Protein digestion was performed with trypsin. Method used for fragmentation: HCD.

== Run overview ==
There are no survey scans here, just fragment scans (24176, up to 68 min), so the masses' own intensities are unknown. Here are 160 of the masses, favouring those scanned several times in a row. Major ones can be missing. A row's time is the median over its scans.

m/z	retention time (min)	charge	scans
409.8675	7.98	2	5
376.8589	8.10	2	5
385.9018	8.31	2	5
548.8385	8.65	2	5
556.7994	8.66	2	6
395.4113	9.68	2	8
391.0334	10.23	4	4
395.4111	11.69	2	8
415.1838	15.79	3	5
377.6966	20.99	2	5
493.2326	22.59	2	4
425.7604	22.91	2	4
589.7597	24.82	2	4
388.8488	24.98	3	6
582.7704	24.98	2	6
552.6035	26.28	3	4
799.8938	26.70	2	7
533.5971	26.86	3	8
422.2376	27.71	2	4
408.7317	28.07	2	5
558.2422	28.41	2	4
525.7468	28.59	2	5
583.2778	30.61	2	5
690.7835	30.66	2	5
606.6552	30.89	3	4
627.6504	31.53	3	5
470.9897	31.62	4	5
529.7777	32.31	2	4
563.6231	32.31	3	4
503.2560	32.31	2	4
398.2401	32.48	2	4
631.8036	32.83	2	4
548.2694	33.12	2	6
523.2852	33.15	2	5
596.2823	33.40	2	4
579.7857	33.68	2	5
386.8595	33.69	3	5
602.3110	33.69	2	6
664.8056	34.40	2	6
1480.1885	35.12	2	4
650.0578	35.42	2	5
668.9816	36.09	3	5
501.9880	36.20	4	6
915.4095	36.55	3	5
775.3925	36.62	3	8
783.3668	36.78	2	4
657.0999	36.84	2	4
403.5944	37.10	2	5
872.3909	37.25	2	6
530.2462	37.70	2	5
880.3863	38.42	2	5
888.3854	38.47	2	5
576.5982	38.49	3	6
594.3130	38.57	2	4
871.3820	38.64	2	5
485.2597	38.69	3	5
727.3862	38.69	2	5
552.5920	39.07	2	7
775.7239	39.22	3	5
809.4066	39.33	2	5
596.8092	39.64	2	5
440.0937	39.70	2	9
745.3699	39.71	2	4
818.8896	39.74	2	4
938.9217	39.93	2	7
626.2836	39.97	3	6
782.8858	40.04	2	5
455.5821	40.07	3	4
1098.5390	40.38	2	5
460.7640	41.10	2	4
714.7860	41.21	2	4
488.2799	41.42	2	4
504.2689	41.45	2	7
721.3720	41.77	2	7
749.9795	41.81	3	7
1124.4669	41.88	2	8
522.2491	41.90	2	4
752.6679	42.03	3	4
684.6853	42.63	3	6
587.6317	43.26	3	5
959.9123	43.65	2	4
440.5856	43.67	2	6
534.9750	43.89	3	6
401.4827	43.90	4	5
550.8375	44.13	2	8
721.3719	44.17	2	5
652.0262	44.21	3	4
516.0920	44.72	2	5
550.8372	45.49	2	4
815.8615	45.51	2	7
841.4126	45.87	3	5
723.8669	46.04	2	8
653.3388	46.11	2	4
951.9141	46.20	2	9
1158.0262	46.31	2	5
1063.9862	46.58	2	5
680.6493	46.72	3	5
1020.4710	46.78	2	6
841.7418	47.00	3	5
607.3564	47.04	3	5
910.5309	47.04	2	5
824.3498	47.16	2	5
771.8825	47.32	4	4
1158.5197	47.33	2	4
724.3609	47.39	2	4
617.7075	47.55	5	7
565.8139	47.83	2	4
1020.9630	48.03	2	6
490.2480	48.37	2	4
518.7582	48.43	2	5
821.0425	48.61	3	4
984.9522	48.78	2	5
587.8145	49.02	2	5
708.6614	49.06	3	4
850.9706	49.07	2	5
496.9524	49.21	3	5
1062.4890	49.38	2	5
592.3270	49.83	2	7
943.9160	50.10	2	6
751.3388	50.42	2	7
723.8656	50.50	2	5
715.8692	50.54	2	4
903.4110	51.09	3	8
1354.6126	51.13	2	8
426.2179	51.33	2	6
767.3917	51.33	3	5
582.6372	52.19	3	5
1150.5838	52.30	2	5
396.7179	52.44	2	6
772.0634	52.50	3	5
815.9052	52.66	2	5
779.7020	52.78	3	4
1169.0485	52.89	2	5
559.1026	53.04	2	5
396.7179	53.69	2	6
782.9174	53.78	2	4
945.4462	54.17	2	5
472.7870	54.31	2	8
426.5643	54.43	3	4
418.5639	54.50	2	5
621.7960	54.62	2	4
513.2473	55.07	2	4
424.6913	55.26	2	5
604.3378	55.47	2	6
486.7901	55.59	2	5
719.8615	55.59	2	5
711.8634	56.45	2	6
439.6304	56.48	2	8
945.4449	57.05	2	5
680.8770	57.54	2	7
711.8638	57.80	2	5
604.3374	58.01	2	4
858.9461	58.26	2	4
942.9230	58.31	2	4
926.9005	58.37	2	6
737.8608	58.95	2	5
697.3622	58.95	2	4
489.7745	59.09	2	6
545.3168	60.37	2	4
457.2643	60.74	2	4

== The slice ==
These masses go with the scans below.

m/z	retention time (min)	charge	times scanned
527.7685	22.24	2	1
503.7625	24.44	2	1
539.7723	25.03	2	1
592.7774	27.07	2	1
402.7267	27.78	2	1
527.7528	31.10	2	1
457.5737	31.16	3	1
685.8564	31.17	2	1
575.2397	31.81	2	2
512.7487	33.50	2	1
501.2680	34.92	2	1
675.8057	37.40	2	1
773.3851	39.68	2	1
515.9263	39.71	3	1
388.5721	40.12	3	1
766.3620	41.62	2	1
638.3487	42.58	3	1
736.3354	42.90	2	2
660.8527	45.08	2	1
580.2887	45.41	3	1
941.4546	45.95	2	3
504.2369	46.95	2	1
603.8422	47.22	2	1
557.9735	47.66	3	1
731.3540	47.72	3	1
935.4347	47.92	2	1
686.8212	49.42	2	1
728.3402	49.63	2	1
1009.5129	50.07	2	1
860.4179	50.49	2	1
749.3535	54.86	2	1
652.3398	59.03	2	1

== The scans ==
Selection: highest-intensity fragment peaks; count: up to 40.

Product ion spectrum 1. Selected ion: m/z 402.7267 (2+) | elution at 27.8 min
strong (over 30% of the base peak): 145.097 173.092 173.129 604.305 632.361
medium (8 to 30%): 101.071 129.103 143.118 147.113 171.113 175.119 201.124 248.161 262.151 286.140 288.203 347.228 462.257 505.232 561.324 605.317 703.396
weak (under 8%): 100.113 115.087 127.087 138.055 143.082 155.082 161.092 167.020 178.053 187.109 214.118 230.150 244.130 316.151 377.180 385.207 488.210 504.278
Labelled peaks:
ion	m/z
int(AA-CO)	115.087
y1-H2O	129.103
int(AA)	143.082
int(AV-CO)	143.118
a2	145.097
y1	147.113
b2-H2O	155.082
int(AV)	171.113
b2	173.092
int(VT-CO)	173.129
int(VT)	201.124
y2-H2O	230.150
b3	244.130
y2	248.161
int(AVD)	286.140
int(DVT)	316.151
y3	347.228
int(AVDV)	385.207
y4	462.257
y5	561.324
y6	632.361
y7	703.396
Peptide call: TAAVDVTK
P(correct): 99%

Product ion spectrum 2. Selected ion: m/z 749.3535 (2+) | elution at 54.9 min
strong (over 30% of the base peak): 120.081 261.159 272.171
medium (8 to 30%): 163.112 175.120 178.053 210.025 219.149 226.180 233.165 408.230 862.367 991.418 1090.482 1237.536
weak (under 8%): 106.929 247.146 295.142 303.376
Labelled peaks:
ion	m/z
immonium F	120.081
y1	175.120
int(FV-CO)	219.149
a2	233.165
int(FV)	247.146
b2	261.159
y2	272.171
int(FF)	295.142
b3	408.230
y7	862.367
y8	991.418
y9	1090.482
y10	1237.536
Peptide call: LFFVESIC[Carbamidomethyl]DDPR
P(correct): 99%

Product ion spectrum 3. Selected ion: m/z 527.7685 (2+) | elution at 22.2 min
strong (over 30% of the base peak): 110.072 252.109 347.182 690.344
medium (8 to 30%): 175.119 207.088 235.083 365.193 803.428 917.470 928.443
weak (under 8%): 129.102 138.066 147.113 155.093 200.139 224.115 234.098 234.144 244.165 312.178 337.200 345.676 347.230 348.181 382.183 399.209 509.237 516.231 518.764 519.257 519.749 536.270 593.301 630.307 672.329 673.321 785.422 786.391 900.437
Labelled peaks:
ion	m/z
immonium H	110.072
y1	175.119
a2	224.115
b2-H2O	234.098
b2-NH3	235.083
b2	252.109
y2	312.178
a3	337.200
y6²⁺	345.676
b3-H2O	347.182
b3	365.193
y3-NH3	382.183
y3	399.209
int(PGHSH)	516.231
parent-H2O²⁺	518.764
parent-NH3²⁺	519.257
y4	536.270
y6-H2O	672.329
y6-NH3	673.321
y6	690.344
y7-H2O	785.422
y7	803.428
y8-NH3	900.437
y8	917.470
Peptide call: HNIPGHSHR
P(correct): 99%

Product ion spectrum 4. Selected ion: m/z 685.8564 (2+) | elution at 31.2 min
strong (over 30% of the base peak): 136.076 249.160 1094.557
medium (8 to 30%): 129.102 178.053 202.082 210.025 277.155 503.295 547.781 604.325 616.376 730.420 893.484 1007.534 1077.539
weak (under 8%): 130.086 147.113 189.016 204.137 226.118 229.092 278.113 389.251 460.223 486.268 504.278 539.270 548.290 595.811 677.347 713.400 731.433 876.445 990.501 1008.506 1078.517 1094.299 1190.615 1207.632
Labelled peaks:
ion	m/z
y1-H2O	129.102
y1-NH3	130.086
immonium Y	136.076
y1	147.113
int(SN)	202.082
int(NN)	229.092
a2	249.160
b2	277.155
int(NY)	278.113
y3	389.251
b4-H2O	460.223
y4-NH3	486.268
y4	503.295
y9-NH3²⁺	539.270
y9²⁺	547.781
y10-NH3²⁺	595.811
y10²⁺	604.325
y5	616.376
parent-NH3²⁺	677.347
y6-NH3	713.400
y6	730.420
y7	893.484
y8-NH3	990.501
y8	1007.534
y9-NH3	1077.539
y9	1094.557
y10-NH3	1190.615
y10	1207.632
Peptide call: YLSNYNLNNKK
P(correct): 99%

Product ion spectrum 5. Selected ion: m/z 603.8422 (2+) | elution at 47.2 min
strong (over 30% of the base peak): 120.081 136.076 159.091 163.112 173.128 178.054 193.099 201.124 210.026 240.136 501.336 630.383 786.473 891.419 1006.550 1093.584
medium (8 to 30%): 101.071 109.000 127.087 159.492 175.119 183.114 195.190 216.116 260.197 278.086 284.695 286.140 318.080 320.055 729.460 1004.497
Labelled peaks:
ion	m/z
immonium Q	101.071
immonium Y	136.076
a2	173.128
b2-H2O	183.114
b2	201.124
b3-H2O	240.136
y2	260.197
int(GVE)	286.140
y4	501.336
y5	630.383
y6	729.460
y7	786.473
y9	1006.550
y10	1093.584
Peptide call: LSGYGVELQLK
P(correct): 99%

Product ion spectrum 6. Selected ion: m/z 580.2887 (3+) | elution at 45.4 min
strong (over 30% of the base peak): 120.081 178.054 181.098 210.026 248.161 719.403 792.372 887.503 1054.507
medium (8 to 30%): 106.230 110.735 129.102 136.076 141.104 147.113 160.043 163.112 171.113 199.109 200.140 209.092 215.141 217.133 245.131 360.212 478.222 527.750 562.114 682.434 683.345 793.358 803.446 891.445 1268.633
Labelled peaks:
ion	m/z
immonium F	120.081
y1-H2O	129.102
immonium Y	136.076
y1	147.113
a2	199.109
int(AK)	200.140
b2-H2O	209.092
int(TI)	215.141
int(PF-CO)	217.133
int(PF)	245.131
y2	248.161
y4	478.222
y9²⁺	527.750
y12²⁺	683.345
y7	792.372
y8	891.445
y9	1054.507
y11	1268.633
Peptide call: EPFPTIYVDAKDDTK
P(correct): 99%

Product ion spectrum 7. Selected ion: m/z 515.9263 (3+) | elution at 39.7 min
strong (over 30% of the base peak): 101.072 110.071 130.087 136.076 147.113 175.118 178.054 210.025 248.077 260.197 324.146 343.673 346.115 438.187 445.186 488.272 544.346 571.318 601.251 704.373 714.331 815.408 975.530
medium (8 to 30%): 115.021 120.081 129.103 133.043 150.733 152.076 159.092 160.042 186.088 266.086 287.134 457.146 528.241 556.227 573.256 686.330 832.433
Labelled peaks:
ion	m/z
immonium Q	101.072
immonium H	110.071
y1-H2O	129.103
y1-NH3	130.087
immonium C(cam)	133.043
immonium Y	136.076
y1	147.113
immonium W	159.092
int(GQ)	186.088
y2	260.197
b2	324.146
int(QC[Carbamidomethyl]G)	346.115
b3	438.187
int(C[Carbamidomethyl]GQV)	445.186
y5	544.346
a4	573.256
b4	601.251
y6	704.373
b5	714.331
y7-NH3	815.408
y7	832.433
Peptide call: WHNYLQC[Carbamidomethyl]GQVIK
P(correct): 99%

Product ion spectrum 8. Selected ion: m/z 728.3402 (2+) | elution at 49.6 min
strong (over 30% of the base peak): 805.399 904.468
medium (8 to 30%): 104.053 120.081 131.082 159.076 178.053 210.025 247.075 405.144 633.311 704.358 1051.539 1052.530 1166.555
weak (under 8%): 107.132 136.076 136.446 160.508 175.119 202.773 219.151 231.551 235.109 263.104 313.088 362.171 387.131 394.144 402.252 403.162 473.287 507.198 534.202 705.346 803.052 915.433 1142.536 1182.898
Labelled peaks:
ion	m/z
immonium M	104.053
immonium F	120.081
a2	131.082
b2	159.076
y1	175.119
int(DF-CO)	235.109
int(MD)	247.075
int(DF)	263.104
int(DFV)	362.171
b4-H2O	387.131
int(MDF)	394.144
y3	402.252
b4	405.144
y4	473.287
b5-H2O	534.202
y5	633.311
y6	704.358
y7	805.399
y8	904.468
y9	1051.539
y10	1166.555
Peptide call: SAMDFVTAC[Carbamidomethyl]ANIR
P(correct): 99%

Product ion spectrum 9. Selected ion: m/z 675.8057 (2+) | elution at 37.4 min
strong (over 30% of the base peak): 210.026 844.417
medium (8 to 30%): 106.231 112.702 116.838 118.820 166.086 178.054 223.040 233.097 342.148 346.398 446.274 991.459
Labelled peaks:
ion	m/z
a2	233.097
b3-H2O	342.148
y4	446.274
y8	844.417
y9	991.459
Peptide call: EMVM[Oxidation]PGEDASLR
P(correct): 90%

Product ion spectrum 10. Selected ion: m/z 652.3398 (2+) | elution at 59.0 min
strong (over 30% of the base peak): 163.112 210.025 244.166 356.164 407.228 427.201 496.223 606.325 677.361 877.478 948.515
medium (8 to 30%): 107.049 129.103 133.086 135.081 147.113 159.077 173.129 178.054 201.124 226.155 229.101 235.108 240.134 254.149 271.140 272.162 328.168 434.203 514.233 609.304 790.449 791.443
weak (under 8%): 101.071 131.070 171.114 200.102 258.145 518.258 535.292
Labelled peaks:
ion	m/z
immonium Q	101.071
y1-H2O	129.103
y1	147.113
int(AS)	159.077
int(VA)	171.114
int(SL-CO)	173.129
int(AQ)	200.102
int(SL)	201.124
y2-H2O	226.155
a2	229.101
int(VAS-H2O)	240.134
y2	244.166
int(ASL-H2O)	254.149
int(VAS)	258.145
int(AAQ)	271.140
int(ASL)	272.162
a3	328.168
b3	356.164
y3	407.228
b4	427.201
int(AAQY)	434.203
b5-H2O	496.223
b5	514.233
y4-NH3	518.258
y4	535.292
y5	606.325
b6-H2O	609.304
y6	677.361
y7	790.449
y8	877.478
y9	948.515
Peptide call: C[Pyro-carbamidomethyl]IVASLAAQYPK
P(correct): 70%

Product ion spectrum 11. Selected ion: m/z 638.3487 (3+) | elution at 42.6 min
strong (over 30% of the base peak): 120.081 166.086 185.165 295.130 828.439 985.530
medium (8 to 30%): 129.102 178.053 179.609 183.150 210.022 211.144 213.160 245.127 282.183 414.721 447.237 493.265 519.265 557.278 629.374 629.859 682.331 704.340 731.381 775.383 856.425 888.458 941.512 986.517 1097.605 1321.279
Labelled peaks:
ion	m/z
y1-H2O	129.102
a2	185.165
b2	213.160
y7²⁺	414.721
y3	447.237
int(PGNLH)	519.265
int(PGNLHY)	682.331
y6	731.381
y7	828.439
y8	941.512
y10	1097.605
Peptide call: VIVAM[Oxidation]ERGVIPGNLHYK as its M+1 isotope
P(correct): 80%

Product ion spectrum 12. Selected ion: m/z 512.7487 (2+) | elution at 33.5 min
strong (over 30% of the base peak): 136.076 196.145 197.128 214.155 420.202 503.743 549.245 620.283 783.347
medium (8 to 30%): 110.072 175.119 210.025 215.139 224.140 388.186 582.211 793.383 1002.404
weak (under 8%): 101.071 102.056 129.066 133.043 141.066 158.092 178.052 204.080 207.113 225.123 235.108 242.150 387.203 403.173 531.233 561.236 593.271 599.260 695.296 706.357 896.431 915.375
Labelled peaks:
ion	m/z
a1	101.071
immonium E	102.056
immonium Y	136.076
y1-NH3	158.092
y1	175.119
int(YA-CO)	207.113
a2	214.155
b2-H2O	224.140
b2-NH3	225.123
int(YA)	235.108
b2	242.150
b3-H2O	387.203
b3-NH3	388.186
y4-NH3	403.173
y4	420.202
parent-H2O²⁺	503.743
y5-H2O	531.233
y5	549.245
y6	620.283
y7	783.347
y8	896.431
Peptide call: QLYAEGGMR
P(correct): 99%

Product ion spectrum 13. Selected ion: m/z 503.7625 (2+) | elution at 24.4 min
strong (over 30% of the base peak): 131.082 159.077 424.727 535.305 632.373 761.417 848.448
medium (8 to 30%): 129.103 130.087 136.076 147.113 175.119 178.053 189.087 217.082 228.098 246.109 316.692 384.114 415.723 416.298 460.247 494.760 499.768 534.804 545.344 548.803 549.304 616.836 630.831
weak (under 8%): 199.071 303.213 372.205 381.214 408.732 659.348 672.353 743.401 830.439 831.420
Labelled peaks:
ion	m/z
a2	131.082
b2	159.077
y1	175.119
int(SE-CO)	189.087
int(SE-H2O)	199.071
int(SE)	217.082
b3-H2O	228.098
b3	246.109
y2	303.213
y5²⁺	316.692
y6-H2O²⁺	372.205
y6²⁺	381.214
y7-H2O²⁺	415.723
y3	416.298
y7²⁺	424.727
y8²⁺	460.247
parent-H2O²⁺	494.760
y4	545.344
y5	632.373
y6-H2O	743.401
y6	761.417
y7-H2O	830.439
y7-NH3	831.420
y7	848.448
Peptide call: SASESEIKR
P(correct): 99%

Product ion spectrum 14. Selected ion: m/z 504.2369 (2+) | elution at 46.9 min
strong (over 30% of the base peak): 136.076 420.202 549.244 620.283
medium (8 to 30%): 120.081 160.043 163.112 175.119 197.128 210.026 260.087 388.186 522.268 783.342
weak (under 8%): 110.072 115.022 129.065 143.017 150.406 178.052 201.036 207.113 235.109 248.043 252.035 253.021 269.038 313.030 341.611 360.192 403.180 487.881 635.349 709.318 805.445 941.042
Relative to scan 12, this peptide measures about 17.02 Da lighter. The peaks in common include scan 12's y1, y4, y5, y6 and y7.
Labelled peaks:
ion	m/z
immonium Y	136.076
y1	175.119
a2	197.128
b2-H2O	207.113
int(YA)	235.109
a3	360.192
b3	388.186
y4-NH3	403.180
y4	420.202
y5	549.244
y6	620.283
y7	783.342
Peptide call: [Gln->pyro-Glu]-QLYAEGGMR
P(correct): 95%

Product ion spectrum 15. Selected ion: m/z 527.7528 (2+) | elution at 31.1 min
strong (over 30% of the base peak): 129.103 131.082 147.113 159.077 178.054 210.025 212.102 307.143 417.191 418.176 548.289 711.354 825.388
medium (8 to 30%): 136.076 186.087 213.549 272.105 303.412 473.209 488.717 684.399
Labelled peaks:
ion	m/z
y1-H2O	129.103
a2	131.082
immonium Y	136.076
y1	147.113
b2	159.077
int(AN)	186.087
b3-H2O	212.102
y2	307.143
y3-H2O	417.191
y3-NH3	418.176
y4	548.289
y5	711.354
y6	825.388
Peptide call: ASANYLQC[Carbamidomethyl]K
P(correct): 99%

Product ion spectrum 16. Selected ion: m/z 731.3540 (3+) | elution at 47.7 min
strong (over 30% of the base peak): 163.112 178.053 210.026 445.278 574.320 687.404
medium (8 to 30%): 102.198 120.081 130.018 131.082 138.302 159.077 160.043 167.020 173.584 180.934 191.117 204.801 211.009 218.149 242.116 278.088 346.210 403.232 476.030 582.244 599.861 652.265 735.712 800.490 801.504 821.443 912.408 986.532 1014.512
Labelled peaks:
ion	m/z
immonium F	120.081
a2	131.082
b2	159.077
y2	218.149
b3-H2O	242.116
y3	346.210
y4	445.278
y5	574.320
b12-H2O²⁺	652.265
y6	687.404
y7	800.490
b9	912.408
Peptide call: SATAVTHEDFM[Oxidation]DAILEVQAK
P(correct): 90%

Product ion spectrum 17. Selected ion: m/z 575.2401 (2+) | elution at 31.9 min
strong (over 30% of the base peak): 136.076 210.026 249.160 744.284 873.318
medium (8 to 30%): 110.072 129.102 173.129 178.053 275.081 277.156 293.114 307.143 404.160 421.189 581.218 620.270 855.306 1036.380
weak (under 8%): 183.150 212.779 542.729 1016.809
Labelled peaks:
ion	m/z
y1-H2O	129.102
immonium Y	136.076
a2	249.160
int(C[Carbamidomethyl]N)	275.081
b2	277.156
int(YE)	293.114
y2	307.143
y3-NH3	404.160
y3	421.189
y4	581.218
y5	744.284
y6-H2O	855.306
y6	873.318
y7	1036.380
Peptide call: LYEYC[Carbamidomethyl]NC[Carbamidomethyl]K
P(correct): 99%

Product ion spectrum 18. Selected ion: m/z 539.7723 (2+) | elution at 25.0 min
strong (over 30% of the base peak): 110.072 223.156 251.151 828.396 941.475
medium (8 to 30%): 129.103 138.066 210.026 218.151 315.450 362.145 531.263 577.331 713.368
Labelled peaks:
ion	m/z
immonium H	110.072
a2	223.156
b2	251.151
parent-NH3²⁺	531.263
y6	713.368
y7	828.396
y8	941.475
Peptide call: HIDNNVNPR
P(correct): 90%

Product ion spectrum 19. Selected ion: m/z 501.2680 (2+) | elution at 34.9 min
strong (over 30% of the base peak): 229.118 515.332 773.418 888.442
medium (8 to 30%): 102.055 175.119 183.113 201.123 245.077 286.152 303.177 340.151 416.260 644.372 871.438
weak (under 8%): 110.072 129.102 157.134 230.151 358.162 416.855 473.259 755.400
Labelled peaks:
ion	m/z
immonium E	102.055
y1	175.119
a2	201.123
b2	229.118
int(DE)	245.077
y2-NH3	286.152
y2	303.177
b3-H2O	340.151
b3	358.162
y3	416.260
y4	515.332
y5	644.372
y6-H2O	755.400
y6	773.418
y7	888.442
Peptide call: IDEEVIQR
P(correct): 99%

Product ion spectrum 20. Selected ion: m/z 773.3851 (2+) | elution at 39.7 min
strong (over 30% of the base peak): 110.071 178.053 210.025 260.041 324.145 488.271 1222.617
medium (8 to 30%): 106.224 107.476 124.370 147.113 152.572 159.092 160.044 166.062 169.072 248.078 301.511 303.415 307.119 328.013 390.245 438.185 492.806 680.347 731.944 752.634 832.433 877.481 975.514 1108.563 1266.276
Same neutral mass as scan 7, in a different charge state and at about the same time. Shared peaks include that scan's b2, b3, y1 and y7.
Labelled peaks:
ion	m/z
immonium H	110.071
y1	147.113
immonium W	159.092
b2	324.145
b3	438.185
y11²⁺	680.347
y7	832.433
y9	1108.563
y10	1222.617
Peptide call: WHNYLQC[Carbamidomethyl]GQVIK
P(correct): 90%

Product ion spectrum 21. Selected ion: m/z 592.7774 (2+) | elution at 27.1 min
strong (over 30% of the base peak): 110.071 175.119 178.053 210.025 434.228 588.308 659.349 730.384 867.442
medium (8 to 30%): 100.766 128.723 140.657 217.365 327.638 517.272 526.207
Labelled peaks:
ion	m/z
immonium H	110.071
y1	175.119
y9²⁺	434.228
y5	517.272
b5	526.207
y6	588.308
y7	659.349
y8	730.384
y9	867.442
Peptide call: GMEHAAAAAAER
P(correct): 99%

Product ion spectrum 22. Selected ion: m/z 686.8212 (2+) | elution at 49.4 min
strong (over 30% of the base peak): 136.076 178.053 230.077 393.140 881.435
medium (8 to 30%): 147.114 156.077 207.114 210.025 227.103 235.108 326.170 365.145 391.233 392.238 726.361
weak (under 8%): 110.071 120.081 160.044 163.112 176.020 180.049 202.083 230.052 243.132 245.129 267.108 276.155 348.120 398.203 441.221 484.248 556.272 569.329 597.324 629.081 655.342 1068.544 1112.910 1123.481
Labelled peaks:
ion	m/z
immonium H	110.071
immonium Y	136.076
y1	156.077
a2	202.083
int(PE)	227.103
b2	230.077
int(LE)	243.132
y2-H2O	267.108
int(VPE)	326.170
a3	365.145
b3	393.140
y3	398.203
y8²⁺	441.221
y5	556.272
int(PEVSAL)	597.324
y6	655.342
y8	881.435
Peptide call: DNYVPEVSALEH
P(correct): 99%

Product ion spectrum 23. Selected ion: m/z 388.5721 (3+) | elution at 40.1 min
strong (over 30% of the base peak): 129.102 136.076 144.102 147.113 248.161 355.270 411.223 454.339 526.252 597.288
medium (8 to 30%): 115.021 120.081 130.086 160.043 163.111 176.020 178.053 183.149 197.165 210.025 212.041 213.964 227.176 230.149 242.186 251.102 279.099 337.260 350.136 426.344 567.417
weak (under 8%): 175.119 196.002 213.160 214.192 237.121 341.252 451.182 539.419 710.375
Labelled peaks:
ion	m/z
y1-H2O	129.102
y1-NH3	130.086
immonium Y	136.076
y1	147.113
int(IV)	213.160
a2	214.192
int(LI)	227.176
y2-H2O	230.149
b2	242.186
y2	248.161
int(DY-CO)	251.102
int(DY)	279.099
b3-H2O	337.260
int(ADY)	350.136
b3	355.270
y3	411.223
a4	426.344
int(ADYT)	451.182
b4	454.339
y4	526.252
b5	567.417
y5	597.288
y6	710.375
Peptide call: KLIVIADYTK
P(correct): 99%

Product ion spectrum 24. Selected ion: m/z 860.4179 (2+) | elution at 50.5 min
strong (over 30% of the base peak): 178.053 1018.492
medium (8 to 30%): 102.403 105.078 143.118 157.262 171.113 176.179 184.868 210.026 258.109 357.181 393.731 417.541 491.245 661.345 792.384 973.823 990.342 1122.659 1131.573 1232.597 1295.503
Labelled peaks:
ion	m/z
a2	143.118
b2	171.113
int(AEG)	258.109
b4	357.181
y4	491.245
y6	661.345
y7	792.384
y9	1018.492
y10	1131.573
y11	1232.597
Peptide call: VAEGMTLPEMGLTQDK
P(correct): 99%

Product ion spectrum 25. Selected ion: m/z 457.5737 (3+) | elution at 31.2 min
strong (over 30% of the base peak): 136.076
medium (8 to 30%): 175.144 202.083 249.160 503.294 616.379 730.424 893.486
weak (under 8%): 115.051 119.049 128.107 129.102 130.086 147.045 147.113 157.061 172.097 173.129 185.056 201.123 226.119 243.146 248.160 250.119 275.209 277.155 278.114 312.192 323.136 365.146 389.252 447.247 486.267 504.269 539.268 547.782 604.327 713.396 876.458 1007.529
The same neutral mass as scan 4, at another charge and at about the same time. Recurring here: that scan's y3, y4, y5, y6, y7, y8, y9²⁺ and y10²⁺.
Labelled peaks:
ion	m/z
y1-H2O	129.102
y1-NH3	130.086
immonium Y	136.076
y1	147.113
int(LS-CO)	173.129
int(LS)	201.123
int(SN)	202.083
int(NK)	243.146
a2	249.160
int(NY-CO)	250.119
y2	275.209
b2	277.155
int(NY)	278.114
int(SNY)	365.146
y3	389.252
y7²⁺	447.247
y4-NH3	486.267
y4	503.294
y8²⁺	504.269
y9-NH3²⁺	539.268
y9²⁺	547.782
y10²⁺	604.327
y5	616.379
y6-NH3	713.396
y6	730.424
y7-NH3	876.458
y7	893.486
y8	1007.529
Peptide call: YLSNYNLNNKK
P(correct): 99%

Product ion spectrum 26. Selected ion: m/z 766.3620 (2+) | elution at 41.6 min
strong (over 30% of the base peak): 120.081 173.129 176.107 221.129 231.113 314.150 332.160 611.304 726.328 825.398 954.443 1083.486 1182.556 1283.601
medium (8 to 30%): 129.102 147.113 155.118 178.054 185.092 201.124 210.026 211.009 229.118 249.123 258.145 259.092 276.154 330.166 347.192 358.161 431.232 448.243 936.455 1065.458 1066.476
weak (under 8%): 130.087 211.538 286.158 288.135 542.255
Labelled peaks:
ion	m/z
immonium F	120.081
y1-H2O	129.102
y1-NH3	130.087
y1	147.113
int(TV-CO)	173.129
int(TV)	201.124
a2	221.129
int(VE)	229.118
b2-H2O	231.113
b2	249.123
y2-H2O	258.145
int(EE)	259.092
y2	276.154
y3-NH3	330.166
b3-H2O	332.160
y3	347.192
int(VEE)	358.161
b4-H2O	431.232
y4	448.243
y5	611.304
y6	726.328
y7	825.398
y8	954.443
b9-H2O	1066.476
y9	1083.486
y10	1182.556
y11	1283.601
Peptide call: FTTVEEVDYTAEK
P(correct): 99%

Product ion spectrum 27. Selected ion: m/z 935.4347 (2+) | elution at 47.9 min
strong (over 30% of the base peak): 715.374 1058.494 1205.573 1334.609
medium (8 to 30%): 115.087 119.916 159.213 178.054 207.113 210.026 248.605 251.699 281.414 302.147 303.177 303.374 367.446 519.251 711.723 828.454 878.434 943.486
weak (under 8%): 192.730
Labelled peaks:
ion	m/z
a2	207.113
y2	303.177
y4	519.251
y6	715.374
y7	828.454
y8	943.486
y9	1058.494
y10	1205.573
y11	1334.609
Peptide call: SFSGREFDDLPVSEQR as its M+1 isotope
P(correct): 90%

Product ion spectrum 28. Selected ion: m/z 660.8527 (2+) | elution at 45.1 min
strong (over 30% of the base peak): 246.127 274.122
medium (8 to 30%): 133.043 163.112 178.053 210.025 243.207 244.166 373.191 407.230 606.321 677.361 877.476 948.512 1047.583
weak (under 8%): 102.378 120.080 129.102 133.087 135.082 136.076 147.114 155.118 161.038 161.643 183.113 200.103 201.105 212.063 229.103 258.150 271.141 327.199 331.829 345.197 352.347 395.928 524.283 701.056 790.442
Labelled peaks:
ion	m/z
y1-H2O	129.102
a1	133.043
immonium Y	136.076
y1	147.114
int(AQ)	200.103
y2	244.166
a2	246.127
int(AAQ)	271.141
b2	274.122
a3	345.197
b3	373.191
y3	407.230
y5	606.321
y6	677.361
y7	790.442
y8	877.476
y9	948.512
y10	1047.583
Peptide call: C[Carbamidomethyl]IVASLAAQYPK
P(correct): 99%

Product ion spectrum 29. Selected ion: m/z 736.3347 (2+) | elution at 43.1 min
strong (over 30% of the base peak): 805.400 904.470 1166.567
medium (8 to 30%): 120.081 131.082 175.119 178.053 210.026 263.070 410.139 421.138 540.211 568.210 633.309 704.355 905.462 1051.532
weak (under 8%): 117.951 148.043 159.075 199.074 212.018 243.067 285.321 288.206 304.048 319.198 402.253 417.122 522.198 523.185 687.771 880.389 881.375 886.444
Compared with scan 8, the neutral mass is about 15.99 Da heavier. Recurring here: that scan's y1, y3, y5, y6, y7, y8, y9 and y10. Shifted by that mass: that scan's b4 to 421.138.
Labelled peaks:
ion	m/z
immonium F	120.081
a2	131.082
b2	159.075
y1	175.119
int(M[Oxidation]D)	263.070
y2	288.206
y3	402.253
int(M[Oxidation]DF)	410.139
b4	421.138
a5	540.211
b5	568.210
y5	633.309
y6	704.355
y7	805.400
y8-H2O	886.444
y8	904.470
y9	1051.532
y10	1166.567
Peptide call: SAM[Oxidation]DFVTAC[Carbamidomethyl]ANIR
P(correct): 99%

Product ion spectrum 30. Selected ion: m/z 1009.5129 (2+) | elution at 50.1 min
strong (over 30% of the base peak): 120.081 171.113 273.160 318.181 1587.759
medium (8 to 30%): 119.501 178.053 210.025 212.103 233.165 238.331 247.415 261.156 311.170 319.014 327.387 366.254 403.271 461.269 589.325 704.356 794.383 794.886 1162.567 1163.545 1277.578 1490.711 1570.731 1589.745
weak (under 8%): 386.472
Labelled peaks:
ion	m/z
immonium F	120.081
b2	171.113
int(PN)	212.103
y2	261.156
int(PNV)	311.170
b3	318.181
y4	461.269
y5	589.325
y6	704.356
y15²⁺	794.383
y15²⁺ 13C	794.886
y11	1162.567
y12	1277.578
y14	1490.711
y15-NH3	1570.731
y15	1587.759
Peptide call: VAFIPNVDGTSNVDQSLNK
P(correct): 99%

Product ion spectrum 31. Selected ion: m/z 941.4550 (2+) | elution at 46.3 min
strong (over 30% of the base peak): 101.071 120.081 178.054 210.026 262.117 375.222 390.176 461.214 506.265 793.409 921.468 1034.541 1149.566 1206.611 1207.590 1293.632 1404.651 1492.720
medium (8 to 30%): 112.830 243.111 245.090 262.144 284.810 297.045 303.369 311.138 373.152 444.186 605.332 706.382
Labelled peaks: none made
Peptide call: unknown

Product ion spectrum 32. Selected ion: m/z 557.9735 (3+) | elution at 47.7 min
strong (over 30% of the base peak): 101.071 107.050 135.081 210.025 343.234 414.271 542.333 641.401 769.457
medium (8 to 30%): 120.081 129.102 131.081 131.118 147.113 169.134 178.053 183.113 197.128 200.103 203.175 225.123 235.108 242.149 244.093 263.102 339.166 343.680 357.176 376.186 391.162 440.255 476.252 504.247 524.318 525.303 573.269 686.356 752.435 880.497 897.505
Labelled peaks:
ion	m/z
immonium Q	101.071
immonium F	120.081
y1-H2O	129.102
y1	147.113
int(PV-CO)	169.134
int(PV)	197.128
int(AQ)	200.103
b2-NH3	225.123
int(DF-CO)	235.108
b2	242.149
int(QD)	244.093
int(DF)	263.102
b3-H2O	339.166
y3	343.234
b3	357.176
int(DFL)	376.186
int(QDF)	391.162
y4	414.271
a4	476.252
b4	504.247
y5-NH3	525.303
y5	542.333
y6	641.401
b6-H2O	686.356
y7-NH3	752.435
y7	769.457
y8-NH3	880.497
y8	897.505
Peptide call: LQDFLSAQQVQAPVK
P(correct): 99%

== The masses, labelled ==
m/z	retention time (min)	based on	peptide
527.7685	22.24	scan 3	HNIPGHSHR
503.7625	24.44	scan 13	SASESEIKR
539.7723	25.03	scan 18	HIDNNVNPR
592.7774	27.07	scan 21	GMEHAAAAAAER
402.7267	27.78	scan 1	TAAVDVTK
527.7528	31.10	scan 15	ASANYLQC[Carbamidomethyl]K
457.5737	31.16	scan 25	YLSNYNLNNKK
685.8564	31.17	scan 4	YLSNYNLNNKK
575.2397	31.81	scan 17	LYEYC[Carbamidomethyl]NC[Carbamidomethyl]K
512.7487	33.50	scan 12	QLYAEGGMR
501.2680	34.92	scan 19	IDEEVIQR
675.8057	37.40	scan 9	EMVM[Oxidation]PGEDASLR
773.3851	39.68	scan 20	WHNYLQC[Carbamidomethyl]GQVIK
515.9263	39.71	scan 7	WHNYLQC[Carbamidomethyl]GQVIK
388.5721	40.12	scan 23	KLIVIADYTK
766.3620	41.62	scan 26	FTTVEEVDYTAEK
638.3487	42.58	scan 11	VIVAM[Oxidation]ERGVIPGNLHYK as its M+1 isotope (uncertain)
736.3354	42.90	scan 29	SAM[Oxidation]DFVTAC[Carbamidomethyl]ANIR
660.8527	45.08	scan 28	C[Carbamidomethyl]IVASLAAQYPK
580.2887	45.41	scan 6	EPFPTIYVDAKDDTK
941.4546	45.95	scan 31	not assigned
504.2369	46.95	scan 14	[Gln->pyro-Glu]-QLYAEGGMR
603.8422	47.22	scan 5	LSGYGVELQLK
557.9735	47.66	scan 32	LQDFLSAQQVQAPVK
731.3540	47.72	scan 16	SATAVTHEDFM[Oxidation]DAILEVQAK
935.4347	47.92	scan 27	SFSGREFDDLPVSEQR as its M+1 isotope
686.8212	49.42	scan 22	DNYVPEVSALEH
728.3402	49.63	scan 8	SAMDFVTAC[Carbamidomethyl]ANIR
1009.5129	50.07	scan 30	VAFIPNVDGTSNVDQSLNK
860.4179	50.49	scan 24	VAEGMTLPEMGLTQDK
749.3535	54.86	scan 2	LFFVESIC[Carbamidomethyl]DDPR
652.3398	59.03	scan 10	C[Pyro-carbamidomethyl]IVASLAAQYPK (uncertain)